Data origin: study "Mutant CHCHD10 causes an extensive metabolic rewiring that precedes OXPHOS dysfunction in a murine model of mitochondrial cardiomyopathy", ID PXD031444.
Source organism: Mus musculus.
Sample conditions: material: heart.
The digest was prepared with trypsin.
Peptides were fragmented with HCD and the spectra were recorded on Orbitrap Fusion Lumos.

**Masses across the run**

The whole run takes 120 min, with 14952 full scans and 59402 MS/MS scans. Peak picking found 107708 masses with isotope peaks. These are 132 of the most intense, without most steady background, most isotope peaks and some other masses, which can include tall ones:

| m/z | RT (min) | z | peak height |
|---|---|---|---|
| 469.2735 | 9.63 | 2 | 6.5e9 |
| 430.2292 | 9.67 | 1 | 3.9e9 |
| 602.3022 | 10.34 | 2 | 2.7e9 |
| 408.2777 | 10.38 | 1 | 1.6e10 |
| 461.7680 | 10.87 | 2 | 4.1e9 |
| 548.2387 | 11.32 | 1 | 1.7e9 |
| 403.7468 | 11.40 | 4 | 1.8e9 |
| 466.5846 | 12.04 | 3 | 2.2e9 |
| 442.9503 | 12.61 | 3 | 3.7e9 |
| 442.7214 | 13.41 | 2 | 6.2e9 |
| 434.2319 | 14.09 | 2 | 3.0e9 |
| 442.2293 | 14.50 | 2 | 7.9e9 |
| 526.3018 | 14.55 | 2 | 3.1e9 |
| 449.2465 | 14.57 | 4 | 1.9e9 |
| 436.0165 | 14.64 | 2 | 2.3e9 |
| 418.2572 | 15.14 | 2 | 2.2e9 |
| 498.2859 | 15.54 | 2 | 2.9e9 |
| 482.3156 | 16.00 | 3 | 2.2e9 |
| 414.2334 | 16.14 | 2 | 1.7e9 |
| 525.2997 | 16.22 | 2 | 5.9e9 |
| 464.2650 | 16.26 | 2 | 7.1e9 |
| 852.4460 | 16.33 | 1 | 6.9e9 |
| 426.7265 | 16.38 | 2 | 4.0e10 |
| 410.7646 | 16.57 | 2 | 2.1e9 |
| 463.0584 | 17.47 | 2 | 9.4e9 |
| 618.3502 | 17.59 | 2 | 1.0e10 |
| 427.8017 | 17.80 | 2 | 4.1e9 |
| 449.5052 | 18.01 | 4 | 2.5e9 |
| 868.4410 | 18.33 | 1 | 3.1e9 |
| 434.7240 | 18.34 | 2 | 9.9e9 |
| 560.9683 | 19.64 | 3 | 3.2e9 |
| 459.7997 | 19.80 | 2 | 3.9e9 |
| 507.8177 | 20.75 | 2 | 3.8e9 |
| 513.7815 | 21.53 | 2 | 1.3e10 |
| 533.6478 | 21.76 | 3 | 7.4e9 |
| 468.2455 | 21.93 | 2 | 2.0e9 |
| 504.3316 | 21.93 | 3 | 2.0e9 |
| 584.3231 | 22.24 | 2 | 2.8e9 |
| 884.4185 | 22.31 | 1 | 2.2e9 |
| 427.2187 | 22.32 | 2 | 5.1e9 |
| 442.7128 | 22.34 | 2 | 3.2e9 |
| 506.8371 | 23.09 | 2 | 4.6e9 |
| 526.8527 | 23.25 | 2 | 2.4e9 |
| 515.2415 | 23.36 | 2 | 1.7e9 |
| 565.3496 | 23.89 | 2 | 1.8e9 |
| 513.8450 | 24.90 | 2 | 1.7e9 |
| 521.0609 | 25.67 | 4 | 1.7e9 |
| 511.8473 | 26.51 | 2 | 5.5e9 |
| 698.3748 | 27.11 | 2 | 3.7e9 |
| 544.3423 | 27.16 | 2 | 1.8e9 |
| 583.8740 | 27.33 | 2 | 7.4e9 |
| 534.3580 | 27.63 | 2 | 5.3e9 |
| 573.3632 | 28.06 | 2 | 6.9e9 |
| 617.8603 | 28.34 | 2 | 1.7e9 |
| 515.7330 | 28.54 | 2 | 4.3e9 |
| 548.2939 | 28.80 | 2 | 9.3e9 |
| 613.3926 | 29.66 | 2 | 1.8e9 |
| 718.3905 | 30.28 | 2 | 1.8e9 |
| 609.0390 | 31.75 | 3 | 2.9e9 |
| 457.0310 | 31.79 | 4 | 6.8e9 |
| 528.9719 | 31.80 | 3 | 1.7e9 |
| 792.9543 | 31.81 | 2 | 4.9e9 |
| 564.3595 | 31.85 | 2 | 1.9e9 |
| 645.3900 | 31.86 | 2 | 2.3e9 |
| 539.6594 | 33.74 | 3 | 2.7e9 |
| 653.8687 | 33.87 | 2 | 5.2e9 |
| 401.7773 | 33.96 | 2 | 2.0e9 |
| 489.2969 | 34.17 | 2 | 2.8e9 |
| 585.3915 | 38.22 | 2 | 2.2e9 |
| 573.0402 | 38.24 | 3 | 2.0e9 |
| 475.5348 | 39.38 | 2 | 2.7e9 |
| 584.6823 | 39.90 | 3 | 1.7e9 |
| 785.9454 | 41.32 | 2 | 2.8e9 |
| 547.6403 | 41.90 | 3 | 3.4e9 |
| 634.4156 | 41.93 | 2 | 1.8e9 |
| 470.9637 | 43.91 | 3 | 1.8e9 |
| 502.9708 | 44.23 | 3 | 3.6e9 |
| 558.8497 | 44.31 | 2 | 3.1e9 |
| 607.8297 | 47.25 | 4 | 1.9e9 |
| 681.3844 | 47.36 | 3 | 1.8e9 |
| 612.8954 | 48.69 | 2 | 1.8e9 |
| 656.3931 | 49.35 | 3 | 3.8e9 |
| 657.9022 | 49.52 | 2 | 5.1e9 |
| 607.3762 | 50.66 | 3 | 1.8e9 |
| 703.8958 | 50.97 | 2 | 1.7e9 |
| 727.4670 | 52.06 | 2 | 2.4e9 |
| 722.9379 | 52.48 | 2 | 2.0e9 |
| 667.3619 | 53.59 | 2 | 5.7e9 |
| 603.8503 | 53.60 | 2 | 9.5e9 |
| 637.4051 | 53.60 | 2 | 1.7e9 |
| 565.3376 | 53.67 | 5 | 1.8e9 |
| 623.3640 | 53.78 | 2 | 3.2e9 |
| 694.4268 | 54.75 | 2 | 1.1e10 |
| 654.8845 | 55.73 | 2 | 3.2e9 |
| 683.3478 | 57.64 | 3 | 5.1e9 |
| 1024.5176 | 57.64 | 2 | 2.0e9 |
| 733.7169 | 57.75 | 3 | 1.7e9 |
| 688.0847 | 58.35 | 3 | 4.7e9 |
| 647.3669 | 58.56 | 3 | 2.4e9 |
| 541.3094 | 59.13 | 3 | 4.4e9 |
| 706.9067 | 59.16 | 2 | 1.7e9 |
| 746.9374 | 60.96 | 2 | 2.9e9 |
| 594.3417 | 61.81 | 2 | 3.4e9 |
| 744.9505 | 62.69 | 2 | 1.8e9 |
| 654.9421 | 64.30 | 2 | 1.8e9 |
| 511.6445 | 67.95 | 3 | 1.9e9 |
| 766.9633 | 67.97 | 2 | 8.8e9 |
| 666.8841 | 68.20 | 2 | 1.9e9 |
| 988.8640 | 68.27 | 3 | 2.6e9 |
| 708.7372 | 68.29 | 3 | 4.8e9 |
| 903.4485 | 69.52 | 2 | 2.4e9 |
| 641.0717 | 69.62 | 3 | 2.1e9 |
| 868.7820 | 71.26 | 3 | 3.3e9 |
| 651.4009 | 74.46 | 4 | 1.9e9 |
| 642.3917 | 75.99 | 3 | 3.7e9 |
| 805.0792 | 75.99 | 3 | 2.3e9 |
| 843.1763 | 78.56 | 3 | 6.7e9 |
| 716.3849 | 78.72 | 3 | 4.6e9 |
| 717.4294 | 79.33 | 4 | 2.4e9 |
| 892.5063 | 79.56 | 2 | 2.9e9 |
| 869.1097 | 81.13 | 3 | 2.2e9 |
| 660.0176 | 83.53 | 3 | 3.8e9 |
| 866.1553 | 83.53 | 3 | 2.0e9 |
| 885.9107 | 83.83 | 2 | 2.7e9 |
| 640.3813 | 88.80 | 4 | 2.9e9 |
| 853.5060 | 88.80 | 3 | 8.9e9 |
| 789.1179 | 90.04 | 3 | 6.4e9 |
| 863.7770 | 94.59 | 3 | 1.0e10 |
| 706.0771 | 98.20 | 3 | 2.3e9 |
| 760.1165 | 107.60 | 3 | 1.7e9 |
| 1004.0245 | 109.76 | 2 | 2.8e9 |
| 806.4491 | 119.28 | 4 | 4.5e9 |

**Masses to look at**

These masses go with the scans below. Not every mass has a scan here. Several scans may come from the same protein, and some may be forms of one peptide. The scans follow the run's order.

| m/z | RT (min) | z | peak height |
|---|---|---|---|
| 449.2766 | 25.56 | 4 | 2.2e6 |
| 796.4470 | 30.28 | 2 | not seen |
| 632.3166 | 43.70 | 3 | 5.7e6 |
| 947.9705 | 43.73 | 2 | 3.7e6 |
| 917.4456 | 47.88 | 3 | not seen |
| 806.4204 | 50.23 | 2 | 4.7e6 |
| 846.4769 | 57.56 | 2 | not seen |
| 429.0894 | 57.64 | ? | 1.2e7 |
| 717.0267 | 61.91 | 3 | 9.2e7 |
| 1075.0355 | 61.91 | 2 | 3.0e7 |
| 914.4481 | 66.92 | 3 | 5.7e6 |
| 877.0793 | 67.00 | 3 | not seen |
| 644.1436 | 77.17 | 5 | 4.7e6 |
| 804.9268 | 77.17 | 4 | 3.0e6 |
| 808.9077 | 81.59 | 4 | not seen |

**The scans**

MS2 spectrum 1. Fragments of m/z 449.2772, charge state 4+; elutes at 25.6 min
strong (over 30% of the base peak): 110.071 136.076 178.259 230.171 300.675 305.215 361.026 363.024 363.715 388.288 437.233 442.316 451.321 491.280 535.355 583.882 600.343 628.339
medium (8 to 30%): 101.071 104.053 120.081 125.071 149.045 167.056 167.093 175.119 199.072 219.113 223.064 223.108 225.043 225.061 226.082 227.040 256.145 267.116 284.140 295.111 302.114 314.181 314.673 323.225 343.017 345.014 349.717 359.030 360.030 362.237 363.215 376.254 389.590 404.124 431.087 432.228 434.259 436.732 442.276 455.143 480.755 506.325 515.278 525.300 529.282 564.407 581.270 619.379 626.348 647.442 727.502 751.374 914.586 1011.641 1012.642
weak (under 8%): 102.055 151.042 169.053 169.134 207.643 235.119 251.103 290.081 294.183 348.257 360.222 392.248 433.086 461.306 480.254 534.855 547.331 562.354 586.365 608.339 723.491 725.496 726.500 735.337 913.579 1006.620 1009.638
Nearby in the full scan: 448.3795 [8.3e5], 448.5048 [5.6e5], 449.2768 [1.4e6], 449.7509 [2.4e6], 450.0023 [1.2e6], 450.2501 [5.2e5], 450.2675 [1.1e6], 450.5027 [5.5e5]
Interpreted peaks: {"y1+ +K(tmtpro)": 451.321, "y2++ +K(tmtpro)": 442.316, "y3++ +W": 535.355, "y4++ +P": 583.882, "y4+++": 389.590, "b1+ +(tmtpro)-E": 434.259, "b2+ +G": 491.280, "b3+ +H": 628.339, "b3++": 314.673, "a3+": 600.343, "E immonium": 102.055, "H immonium": 110.071, "cleaved tag": 305.215}
Leading candidate: (tmtpro)-EGHPWK(tmtpro)K(tmtpro)
Confidence: 95%

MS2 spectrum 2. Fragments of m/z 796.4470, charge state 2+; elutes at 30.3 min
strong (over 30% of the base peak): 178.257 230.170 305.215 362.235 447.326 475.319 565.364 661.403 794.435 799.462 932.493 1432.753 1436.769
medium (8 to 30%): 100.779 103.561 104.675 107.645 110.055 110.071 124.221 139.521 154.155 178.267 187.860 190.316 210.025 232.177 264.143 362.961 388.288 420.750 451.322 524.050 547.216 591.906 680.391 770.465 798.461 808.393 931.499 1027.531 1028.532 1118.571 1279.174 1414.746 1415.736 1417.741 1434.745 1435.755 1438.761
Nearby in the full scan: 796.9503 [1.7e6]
Interpreted peaks: {"y1+ +K(tmtpro)": 451.322, "y2+ +N": 565.364, "y3+ +D": 680.391, "y4+ +N": 794.435, "y5+ +H": 931.499, "b1+ +(tmtpro)-G": 362.235, "b2+ +I": 475.319, "b3+ +W": 661.403, "b4+ +H": 798.461, "b6+ +ND": 1027.531, "a2+": 447.326, "a4+": 770.465, "H immonium": 110.071, "cleaved tag": 305.215, "b6+ iso1": 1028.532}
Leading candidate: (tmtpro)-GIWHNDNK(tmtpro)
Confidence: 99%

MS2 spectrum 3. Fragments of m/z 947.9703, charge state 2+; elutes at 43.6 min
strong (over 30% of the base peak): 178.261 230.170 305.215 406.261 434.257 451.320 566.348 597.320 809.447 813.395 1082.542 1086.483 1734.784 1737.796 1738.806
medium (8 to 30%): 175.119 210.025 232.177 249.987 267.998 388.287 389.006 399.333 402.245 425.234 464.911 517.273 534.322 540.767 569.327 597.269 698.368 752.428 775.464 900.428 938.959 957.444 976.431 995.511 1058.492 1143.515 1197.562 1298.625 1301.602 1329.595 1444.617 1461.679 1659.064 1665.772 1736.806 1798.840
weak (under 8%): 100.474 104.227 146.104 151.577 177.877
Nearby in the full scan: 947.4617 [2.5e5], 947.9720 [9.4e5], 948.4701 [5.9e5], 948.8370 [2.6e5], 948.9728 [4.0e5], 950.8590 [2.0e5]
Interpreted peaks: {"y1+ +K(tmtpro)": 451.320, "y2+ +D": 566.348, "y3+ +W": 752.428, "y4+ +G": 809.447, "y6+ +GE": 995.511, "y7+ +S": 1082.542, "y8+ +D": 1197.562, "y9+ +T": 1298.625, "y10+ +Y": 1461.679, "b1+ +(tmtpro)-E": 434.257, "b2+ +Y": 597.320, "b3+ +T": 698.368, "b4+ +D": 813.395, "b5+ +S": 900.428, "b6+ +G": 957.444, "b7+ +E": 1086.483, "b8+ +G": 1143.515, "b9+ +W": 1329.595, "b10+ +D": 1444.617, "a1+": 406.261, "a2+": 569.327, "a7+": 1058.492, "a9+": 1301.602, "parent-H2O++": 938.959, "cleaved tag": 305.215}
Leading candidate: (tmtpro)-EYTDSGEGWDK(tmtpro)
Confidence: 99%
Likely co-fragmented peptide: (tmtpro)-TQIQSQESDLK(tmtpro)SQEDDLNR (3+), giving y1+ 175.119, y3+ 402.245, y4+ 517.273, b2+ 534.322, b4+ 775.464, y8+ 976.431

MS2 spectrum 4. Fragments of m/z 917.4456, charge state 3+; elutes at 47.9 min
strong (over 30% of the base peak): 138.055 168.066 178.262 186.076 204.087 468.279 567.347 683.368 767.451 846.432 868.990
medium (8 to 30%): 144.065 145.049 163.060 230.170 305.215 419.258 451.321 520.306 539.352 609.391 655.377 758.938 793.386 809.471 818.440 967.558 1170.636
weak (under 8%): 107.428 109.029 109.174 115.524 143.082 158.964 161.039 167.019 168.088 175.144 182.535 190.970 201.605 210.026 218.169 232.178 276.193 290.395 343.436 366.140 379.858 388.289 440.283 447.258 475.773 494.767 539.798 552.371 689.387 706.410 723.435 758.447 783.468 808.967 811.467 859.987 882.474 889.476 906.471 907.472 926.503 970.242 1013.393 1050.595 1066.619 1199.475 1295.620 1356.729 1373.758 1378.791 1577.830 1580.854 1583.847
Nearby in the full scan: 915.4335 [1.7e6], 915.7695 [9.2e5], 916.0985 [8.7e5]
Interpreted peaks: {"y1+ +K(tmtpro)": 451.321, "y2+ +T": 552.371, "y3+ +G": 609.391, "y4+ +N": 723.435, "y6+ +PF": 967.558, "y7+ +V": 1066.619, "b1+ +(tmtpro)-Y": 468.279, "b2+ +V": 567.347, "b4+ +PF": 811.467, "y4-NH3+": 706.410, "y6-NH3++": 475.773, "a1+": 440.283, "a2+": 539.352, "HexNAc fragment": 138.055, "HexNAc fragment": 144.065, "HexNAc-2H2O": 168.066, "HexNAc-H2O": 186.076, "HexNAc": 204.087, "HexHexNAc": 366.140, "Y0++": 767.451, "Y1++": 868.990, "cleaved tag": 305.215}
Leading candidate: (tmtpro)-YVPFN(HexNAc2Hex5)GTK(tmtpro)
Confidence: 90%

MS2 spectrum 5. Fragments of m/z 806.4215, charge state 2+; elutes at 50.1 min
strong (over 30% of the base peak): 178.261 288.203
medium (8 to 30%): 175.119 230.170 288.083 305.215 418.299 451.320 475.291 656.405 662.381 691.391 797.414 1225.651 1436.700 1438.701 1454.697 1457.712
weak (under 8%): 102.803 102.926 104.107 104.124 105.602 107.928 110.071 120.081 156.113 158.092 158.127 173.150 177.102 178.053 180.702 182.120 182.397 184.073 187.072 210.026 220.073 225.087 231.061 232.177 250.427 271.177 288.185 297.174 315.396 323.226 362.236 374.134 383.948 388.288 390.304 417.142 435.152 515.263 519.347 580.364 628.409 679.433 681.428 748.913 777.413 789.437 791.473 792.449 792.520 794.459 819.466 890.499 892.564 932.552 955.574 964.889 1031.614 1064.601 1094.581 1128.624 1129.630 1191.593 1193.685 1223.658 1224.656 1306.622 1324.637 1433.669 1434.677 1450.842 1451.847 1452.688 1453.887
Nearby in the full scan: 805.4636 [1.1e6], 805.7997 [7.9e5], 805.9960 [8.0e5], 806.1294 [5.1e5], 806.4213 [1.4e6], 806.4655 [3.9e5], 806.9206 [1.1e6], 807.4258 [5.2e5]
Interpreted peaks: none made
Leading candidate: not identified
Several fragments fit a peptide of similar m/z: (tmtpro)-ITHYIVEK(tmtpro) (2+), giving y1+ 451.320, b2+ 519.347, y2+ 580.364, b3+ 656.405, y3+ 679.433, y4+ 792.520, b4+ 819.466, b5+ 932.552, y5+ 955.574, b6+ 1031.614, y7+ 1193.685

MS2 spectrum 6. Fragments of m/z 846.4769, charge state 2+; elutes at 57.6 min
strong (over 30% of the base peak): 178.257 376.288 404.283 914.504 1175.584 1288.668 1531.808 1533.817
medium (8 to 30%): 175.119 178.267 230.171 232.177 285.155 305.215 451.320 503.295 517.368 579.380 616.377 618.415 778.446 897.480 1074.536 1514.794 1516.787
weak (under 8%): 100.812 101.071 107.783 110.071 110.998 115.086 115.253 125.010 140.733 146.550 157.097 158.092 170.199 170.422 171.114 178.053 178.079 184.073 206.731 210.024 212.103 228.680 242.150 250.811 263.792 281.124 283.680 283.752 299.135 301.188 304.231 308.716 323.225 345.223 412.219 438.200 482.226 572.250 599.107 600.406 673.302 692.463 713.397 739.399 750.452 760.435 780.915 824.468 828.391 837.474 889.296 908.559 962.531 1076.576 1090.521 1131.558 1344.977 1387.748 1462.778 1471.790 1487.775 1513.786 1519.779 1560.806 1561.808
Interpreted peaks: {"y1+ +R": 175.119, "y3+ +GL": 345.223, "y5+ +GT": 503.295, "y6+ +L": 616.377, "y9+ +PSN": 914.504, "y10+ +C(cam)": 1074.536, "y11+ +T": 1175.584, "y12+ +L": 1288.668, "b1+ +(tmtpro)-V": 404.283, "b2+ +L": 517.368, "b3+ +T": 618.415, "b4+ +C(cam)": 778.446, "b6+ +PS": 962.531, "b7+ +N": 1076.576, "y1-NH3+": 158.092, "y7-NH3+": 713.397, "y9-NH3+": 897.480, "b3-H2O+": 600.406, "b4-H2O+": 760.435, "a1+": 376.288, "a4+": 750.452, "parent-H2O++": 837.474, "int. PSN-H2O": 281.124, "int. NLG": 285.155, "int. PSN": 299.135, "int. PSNL": 412.219, "cleaved tag": 305.215}
Leading candidate: (tmtpro)-VLTC(cam)PSNLGTGLR
Confidence: 99%

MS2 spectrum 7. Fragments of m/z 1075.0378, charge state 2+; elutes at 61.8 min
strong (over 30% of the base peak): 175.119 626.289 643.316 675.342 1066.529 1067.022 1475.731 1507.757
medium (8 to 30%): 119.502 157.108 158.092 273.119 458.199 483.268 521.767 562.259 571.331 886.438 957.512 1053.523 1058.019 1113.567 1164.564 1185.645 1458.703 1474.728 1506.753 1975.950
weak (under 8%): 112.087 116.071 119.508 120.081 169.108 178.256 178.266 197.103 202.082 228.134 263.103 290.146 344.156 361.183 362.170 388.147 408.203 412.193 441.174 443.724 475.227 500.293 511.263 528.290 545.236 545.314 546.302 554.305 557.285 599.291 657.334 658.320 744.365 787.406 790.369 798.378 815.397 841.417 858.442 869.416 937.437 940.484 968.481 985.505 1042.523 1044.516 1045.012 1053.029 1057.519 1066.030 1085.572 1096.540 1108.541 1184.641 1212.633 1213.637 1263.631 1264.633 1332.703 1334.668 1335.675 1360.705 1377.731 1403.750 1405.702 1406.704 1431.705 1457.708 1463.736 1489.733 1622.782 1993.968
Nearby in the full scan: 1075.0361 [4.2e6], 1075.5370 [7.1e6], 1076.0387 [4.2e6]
Interpreted peaks: {"y1+ +R": 175.119, "y2+ +D": 290.146, "y3+ +A": 361.183, "y4+ +N": 475.227, "y5+ +S": 562.259, "y6+ +I": 675.342, "y7+ +D": 790.369, "y8+ +F": 937.437, "y11+ +GAV": 1164.564, "y12+ +V": 1263.631, "y13+ +A": 1334.668, "y14+ +A": 1405.702, "y15+ +T": 1506.753, "y20++": 968.481, "b6+": 528.290, "b7+ +D": 643.316, "b8+ +T": 744.365, "b9+ +A": 815.397, "b10+ +A": 886.438, "b11+ +V": 985.505, "b12+ +G": 1042.523, "b12++": 521.767, "b13+ +A": 1113.567, "b13++": 557.285, "b14+ +V": 1212.633, "b16+ +FD": 1474.728, "y1-H2O+": 157.108, "y1-NH3+": 158.092, "y2-NH3+": 273.119, "y3-NH3+": 344.156, "y4-NH3+": 458.199, "y5-NH3+": 545.236, "y6-H2O+": 657.334, "y6-NH3+": 658.320, "y15-NH3+": 1489.733, "y21-NH3+": 1975.950, "b2-NH3+": 197.103, "b5-NH3+": 412.193, "b6-NH3+": 511.263, "b7-NH3+": 626.289, "b9-NH3+": 798.378, "b10-NH3+": 869.416, "b13-NH3+": 1096.540, "b16-NH3+": 1457.708, "a6+": 500.293, "a9+": 787.406, "a10+": 858.442, "a11+": 957.512, "a13+": 1085.572, "a14+": 1184.641, "parent-H2O++": 1066.030, "parent-NH3++": 1066.529, "int. SN": 202.082, "int. AVG": 228.134, "int. FD": 263.103, "int. VFD": 362.170, "int. SNAD": 388.147, "R-NH3 immonium": 112.087, "F immonium": 120.081, "parent-NH3++ iso1": 1067.022, "b14+ iso1": 1213.637, "y12+ iso1": 1264.633, "y13+ iso1": 1335.675, "y14+ iso1": 1406.704, "b16-NH3+ iso1": 1458.703, "b16+ iso1": 1475.731}
Leading candidate: RGTGGVDTAAVGAVFDISNADR
Confidence: 99%

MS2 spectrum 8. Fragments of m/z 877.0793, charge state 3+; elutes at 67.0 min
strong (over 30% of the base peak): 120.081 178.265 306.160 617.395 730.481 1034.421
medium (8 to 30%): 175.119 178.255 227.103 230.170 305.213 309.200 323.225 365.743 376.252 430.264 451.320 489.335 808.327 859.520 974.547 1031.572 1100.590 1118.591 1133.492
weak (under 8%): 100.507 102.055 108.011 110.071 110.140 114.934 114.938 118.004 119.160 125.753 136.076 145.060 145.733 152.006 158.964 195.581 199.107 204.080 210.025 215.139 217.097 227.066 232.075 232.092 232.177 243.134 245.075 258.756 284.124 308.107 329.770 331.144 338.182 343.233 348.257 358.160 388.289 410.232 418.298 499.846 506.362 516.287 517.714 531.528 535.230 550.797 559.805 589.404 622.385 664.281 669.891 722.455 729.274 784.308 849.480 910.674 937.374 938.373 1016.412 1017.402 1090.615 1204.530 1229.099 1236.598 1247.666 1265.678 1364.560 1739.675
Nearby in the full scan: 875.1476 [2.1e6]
Interpreted peaks: {"y1+ +R": 175.119, "y2+ +M": 306.160, "y4+ +ND": 535.230, "y7+ +GSE": 808.327, "y8+ +E": 937.374, "y9+ +P": 1034.421, "y9++": 517.714, "y10+ +V": 1133.492, "y11+ +A": 1204.530, "y12+ +C(cam)": 1364.560, "b1+ +(tmtpro)-A": 376.252, "b2+ +L": 489.335, "b3+ +Q": 617.395, "b4+ +L": 730.481, "b5+ +E": 859.520, "b6+ +D": 974.547, "b7+ +G": 1031.572, "b8+ +S": 1118.591, "b9+ +F": 1265.678, "y9-H2O+": 1016.412, "y9-NH3+": 1017.402, "b8-H2O+": 1100.590, "b9-H2O+": 1247.666, "a1+": 348.257, "a3+": 589.404, "a8+": 1090.615, "int. GS": 145.060, "int. PE-CO": 199.107, "int. C(cam)A-CO": 204.080, "int. LE-CO": 215.139, "int. ED-H2O": 227.066, "int. PE": 227.103, "int. C(cam)A": 232.075, "int. LE": 243.134, "int. ED": 245.075, "int. PEG": 284.124, "int. FC(cam)": 308.107, "int. C(cam)AV": 331.144, "int. LED": 358.160, "E immonium": 102.055, "F immonium": 120.081, "cleaved tag": 305.213, "y8+ iso1": 938.373}
Leading candidate: (tmtpro)-ALQLEDGSFC(cam)AVPEGSENDMR
Confidence: 99%

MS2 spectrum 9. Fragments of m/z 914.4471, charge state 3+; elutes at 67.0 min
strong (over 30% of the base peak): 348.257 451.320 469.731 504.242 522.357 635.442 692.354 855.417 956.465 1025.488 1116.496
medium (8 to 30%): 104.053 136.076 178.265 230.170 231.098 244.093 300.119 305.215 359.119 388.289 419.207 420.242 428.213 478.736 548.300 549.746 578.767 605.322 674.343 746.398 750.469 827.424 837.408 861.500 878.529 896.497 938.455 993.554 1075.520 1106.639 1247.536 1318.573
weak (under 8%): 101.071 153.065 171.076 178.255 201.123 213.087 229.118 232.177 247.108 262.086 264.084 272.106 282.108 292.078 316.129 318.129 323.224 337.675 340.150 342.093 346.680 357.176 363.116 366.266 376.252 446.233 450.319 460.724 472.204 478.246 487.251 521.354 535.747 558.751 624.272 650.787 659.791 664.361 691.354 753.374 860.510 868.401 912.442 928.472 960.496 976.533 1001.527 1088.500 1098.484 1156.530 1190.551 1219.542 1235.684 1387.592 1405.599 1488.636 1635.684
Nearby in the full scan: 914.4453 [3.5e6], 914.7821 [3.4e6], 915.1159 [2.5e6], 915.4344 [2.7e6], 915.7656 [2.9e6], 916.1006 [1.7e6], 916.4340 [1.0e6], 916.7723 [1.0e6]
Interpreted peaks: {"y1+ +K(tmtpro)": 451.320, "y2+ +A": 522.357, "y3+ +L": 635.442, "y4+ +D": 750.469, "y5+ +Q": 878.529, "y6+ +D": 993.554, "y7+ +L": 1106.639, "y8+ +E": 1235.684, "y15++": 1025.488, "b1+ +(tmtpro)-D": 420.242, "b2+ +Q": 548.300, "b3+ +G": 605.322, "b4+ +S": 692.354, "b5+ +Y": 855.417, "b6+ +T": 956.465, "b7+ +C(cam)": 1116.496, "b8+ +M": 1247.536, "b9+ +A": 1318.573, "b10+ +S": 1405.599, "b12+ +TE": 1635.684, "y5-H2O+": 860.510, "y5-NH3+": 861.500, "y6-NH3+": 976.533, "b4-H2O+": 674.343, "b5-H2O+": 837.408, "b6-H2O+": 938.455, "b7-H2O+": 1098.484, "b10-H2O+": 1387.592, "b11-H2O+": 1488.636, "a4+": 664.361, "a5+": 827.424, "a6+": 928.472, "a7+": 1088.500, "a8+": 1219.542, "int. LD-CO": 201.123, "int. TE-H2O": 213.087, "int. LD": 229.118, "int. TE": 231.098, "int. DQ": 244.093, "int. TC(cam)": 262.086, "int. C(cam)M-CO": 264.084, "int. C(cam)M": 292.078, "int. STE-H2O": 300.119, "int. STE": 318.129, "int. LDQ": 357.176, "int. DQD": 359.119, "int. C(cam)MA": 363.116, "int. QDLA": 428.213, "int. LDQD": 472.204, "Q immonium": 101.071, "M immonium": 104.053, "Y immonium": 136.076, "cleaved tag": 305.215}
Leading candidate: (tmtpro)-DQGSYTC(cam)MASTELDQDLAK(tmtpro)
Confidence: 99%

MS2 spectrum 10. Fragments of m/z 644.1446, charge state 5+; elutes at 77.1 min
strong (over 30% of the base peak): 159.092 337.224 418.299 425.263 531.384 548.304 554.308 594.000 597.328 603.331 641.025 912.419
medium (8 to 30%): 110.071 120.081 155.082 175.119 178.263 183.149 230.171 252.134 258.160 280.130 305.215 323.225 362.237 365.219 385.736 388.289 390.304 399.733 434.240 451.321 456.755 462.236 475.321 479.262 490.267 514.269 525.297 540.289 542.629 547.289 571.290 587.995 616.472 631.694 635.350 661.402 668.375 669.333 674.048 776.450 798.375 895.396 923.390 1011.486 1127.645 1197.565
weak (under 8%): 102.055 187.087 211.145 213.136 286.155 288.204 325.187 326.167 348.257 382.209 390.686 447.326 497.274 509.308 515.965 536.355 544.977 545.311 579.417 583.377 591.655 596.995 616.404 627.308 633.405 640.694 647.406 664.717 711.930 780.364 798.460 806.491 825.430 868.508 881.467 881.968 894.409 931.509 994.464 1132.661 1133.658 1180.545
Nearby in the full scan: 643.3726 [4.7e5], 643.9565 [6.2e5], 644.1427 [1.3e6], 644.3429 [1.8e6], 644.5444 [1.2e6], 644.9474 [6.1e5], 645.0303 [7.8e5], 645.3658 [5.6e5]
Compared with scan 2, this peptide measures about 1624.81 Da heavier. Recurring here: that scan's b1+, b2+, b3+ and b4+.
Interpreted peaks: {"y1+ +R": 175.119, "y2+ +L": 288.204, "y3+ +H": 425.263, "y3++": 213.136, "y4+ +D": 540.289, "y5+ +E": 669.333, "y6+ +E": 798.375, "y7+ +N": 912.419, "y8+ +V": 1011.486, "y9+ +W": 1197.565, "b1+ +(tmtpro)-G": 362.237, "b2+ +I": 475.321, "b3+ +W": 661.402, "b4+ +H": 798.460, "b4++": 399.733, "b5++ +N": 456.755, "b6++ +D": 514.269, "b7++ +N": 571.290, "b8+++ +K(tmtpro)": 525.297, "b9+++ +S": 554.308, "b10+++ +F": 603.331, "b11+++ +L": 641.025, "b12+++ +V": 674.048, "y5-H2O++": 326.167, "y6-H2O+": 780.364, "y6-H2O++": 390.686, "y7-H2O+": 894.409, "y7-NH3+": 895.396, "y8-NH3+": 994.464, "y9-NH3+": 1180.545, "a2+": 447.326, "a3+": 633.405, "int. VW-CO": 258.160, "int. VW": 286.155, "E immonium": 102.055, "H immonium": 110.071, "F immonium": 120.081, "W immonium": 159.092, "cleaved tag": 305.215}
Leading candidate: (tmtpro)-GIWHNDNK(tmtpro)SFLVWVNEEDHLR
Confidence: 99%

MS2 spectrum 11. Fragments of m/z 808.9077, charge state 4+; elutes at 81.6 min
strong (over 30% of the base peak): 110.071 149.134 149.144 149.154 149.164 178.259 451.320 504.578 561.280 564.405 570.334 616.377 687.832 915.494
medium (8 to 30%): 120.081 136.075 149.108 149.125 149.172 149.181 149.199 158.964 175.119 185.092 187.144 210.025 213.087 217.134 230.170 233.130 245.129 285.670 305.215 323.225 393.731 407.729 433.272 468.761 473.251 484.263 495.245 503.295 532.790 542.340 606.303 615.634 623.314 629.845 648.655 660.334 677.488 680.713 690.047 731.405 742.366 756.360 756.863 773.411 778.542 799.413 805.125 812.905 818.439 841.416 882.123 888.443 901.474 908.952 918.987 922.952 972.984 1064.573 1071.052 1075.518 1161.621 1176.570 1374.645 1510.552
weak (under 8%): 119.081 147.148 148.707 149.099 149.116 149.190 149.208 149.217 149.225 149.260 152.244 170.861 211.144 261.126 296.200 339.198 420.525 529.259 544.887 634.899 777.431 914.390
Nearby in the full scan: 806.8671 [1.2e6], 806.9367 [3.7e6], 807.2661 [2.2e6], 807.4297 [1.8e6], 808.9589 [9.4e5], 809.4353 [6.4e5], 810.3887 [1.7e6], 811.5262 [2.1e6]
Relative to scan 6, this peptide measures about 1540.66 Da heavier. Shared peaks include that scan's y1+, y5+ and y6+.
Interpreted peaks: {"y1+ +R": 175.119, "y5+": 503.295, "y6+ +L": 616.377, "y7+ +N(deam)": 731.405, "y8+ +S": 818.439, "y9+ +P": 915.494, "y10+ +C(cam)": 1075.518, "y11+ +T": 1176.570, "b2+ +(tmtpro)-AG": 433.272, "b3+ +H": 570.334, "b3++": 285.670, "b5++ +PF": 407.729, "b6++ +M": 473.251, "b8++ +WN": 623.314, "b9+ +E": 1374.645, "b9++": 687.832, "b10++ +H": 756.360, "b10+++": 504.578, "b11++ +L": 812.905, "b12++ +G": 841.416, "b12+++": 561.280, "b13++ +Y": 922.952, "b13+++": 615.634, "b14+++ +V": 648.655, "y10-H2O++": 529.259, "a3+": 542.340, "int. PS": 185.092, "int. PF-CO": 217.134, "int. PF": 245.129, "H immonium": 110.071, "F immonium": 120.081, "Y immonium": 136.075, "cleaved tag": 305.215, "b10++ iso1": 756.863}
Leading candidate: (tmtpro)-AGHPFMWNEHLGYVLTC(cam)PSN(deam)LGTGLR
Confidence: 99%

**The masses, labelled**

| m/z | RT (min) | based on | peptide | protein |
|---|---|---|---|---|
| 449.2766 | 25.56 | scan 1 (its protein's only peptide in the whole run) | (tmtpro)-EGHPWK(tmtpro)K(tmtpro) | Ermn (rests on one peptide) |
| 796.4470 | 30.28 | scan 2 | (tmtpro)-GIWHNDNK(tmtpro) | Ckm (or a close relative) |
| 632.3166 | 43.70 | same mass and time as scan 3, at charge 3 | (tmtpro)-EYTDSGEGWDK(tmtpro) | Uncharacterized protein (Q9D927) |
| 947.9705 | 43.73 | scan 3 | (tmtpro)-EYTDSGEGWDK(tmtpro) | Uncharacterized protein (Q9D927) |
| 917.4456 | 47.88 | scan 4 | (tmtpro)-YVPFN(HexNAc2Hex5)GTK(tmtpro) | Nfasc |
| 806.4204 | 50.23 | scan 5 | no label | - |
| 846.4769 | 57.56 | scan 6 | (tmtpro)-VLTC(cam)PSNLGTGLR | Ckm |
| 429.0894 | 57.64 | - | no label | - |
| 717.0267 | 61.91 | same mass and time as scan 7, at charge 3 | RGTGGVDTAAVGAVFDISNADR | Ckm |
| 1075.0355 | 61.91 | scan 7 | RGTGGVDTAAVGAVFDISNADR | Ckm |
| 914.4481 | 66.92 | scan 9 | (tmtpro)-DQGSYTC(cam)MASTELDQDLAK(tmtpro) | Nfasc |
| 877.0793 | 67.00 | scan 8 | (tmtpro)-ALQLEDGSFC(cam)AVPEGSENDMR | Pggt1b |
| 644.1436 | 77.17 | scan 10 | (tmtpro)-GIWHNDNK(tmtpro)SFLVWVNEEDHLR | Ckm |
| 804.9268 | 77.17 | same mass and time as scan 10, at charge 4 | (tmtpro)-GIWHNDNK(tmtpro)SFLVWVNEEDHLR | Ckm |
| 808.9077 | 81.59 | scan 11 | (tmtpro)-AGHPFMWNEHLGYVLTC(cam)PSN(deam)LGTGLR | Ckm |

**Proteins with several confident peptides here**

- Scans 2, 6, 7, 10 and 11: 5 peptides of Creatine kinase M-type (Ckm, P07310). These scans cover residues 216-236, 267-292 and 320-341 of its 381 residues. 1 of the peptides could also come from a close relative.
- Scans 4 and 9: 2 peptides of Neurofascin (Nfasc, Q810U3). These scans cover residues 586-604 and 862-869 of its 1240 residues.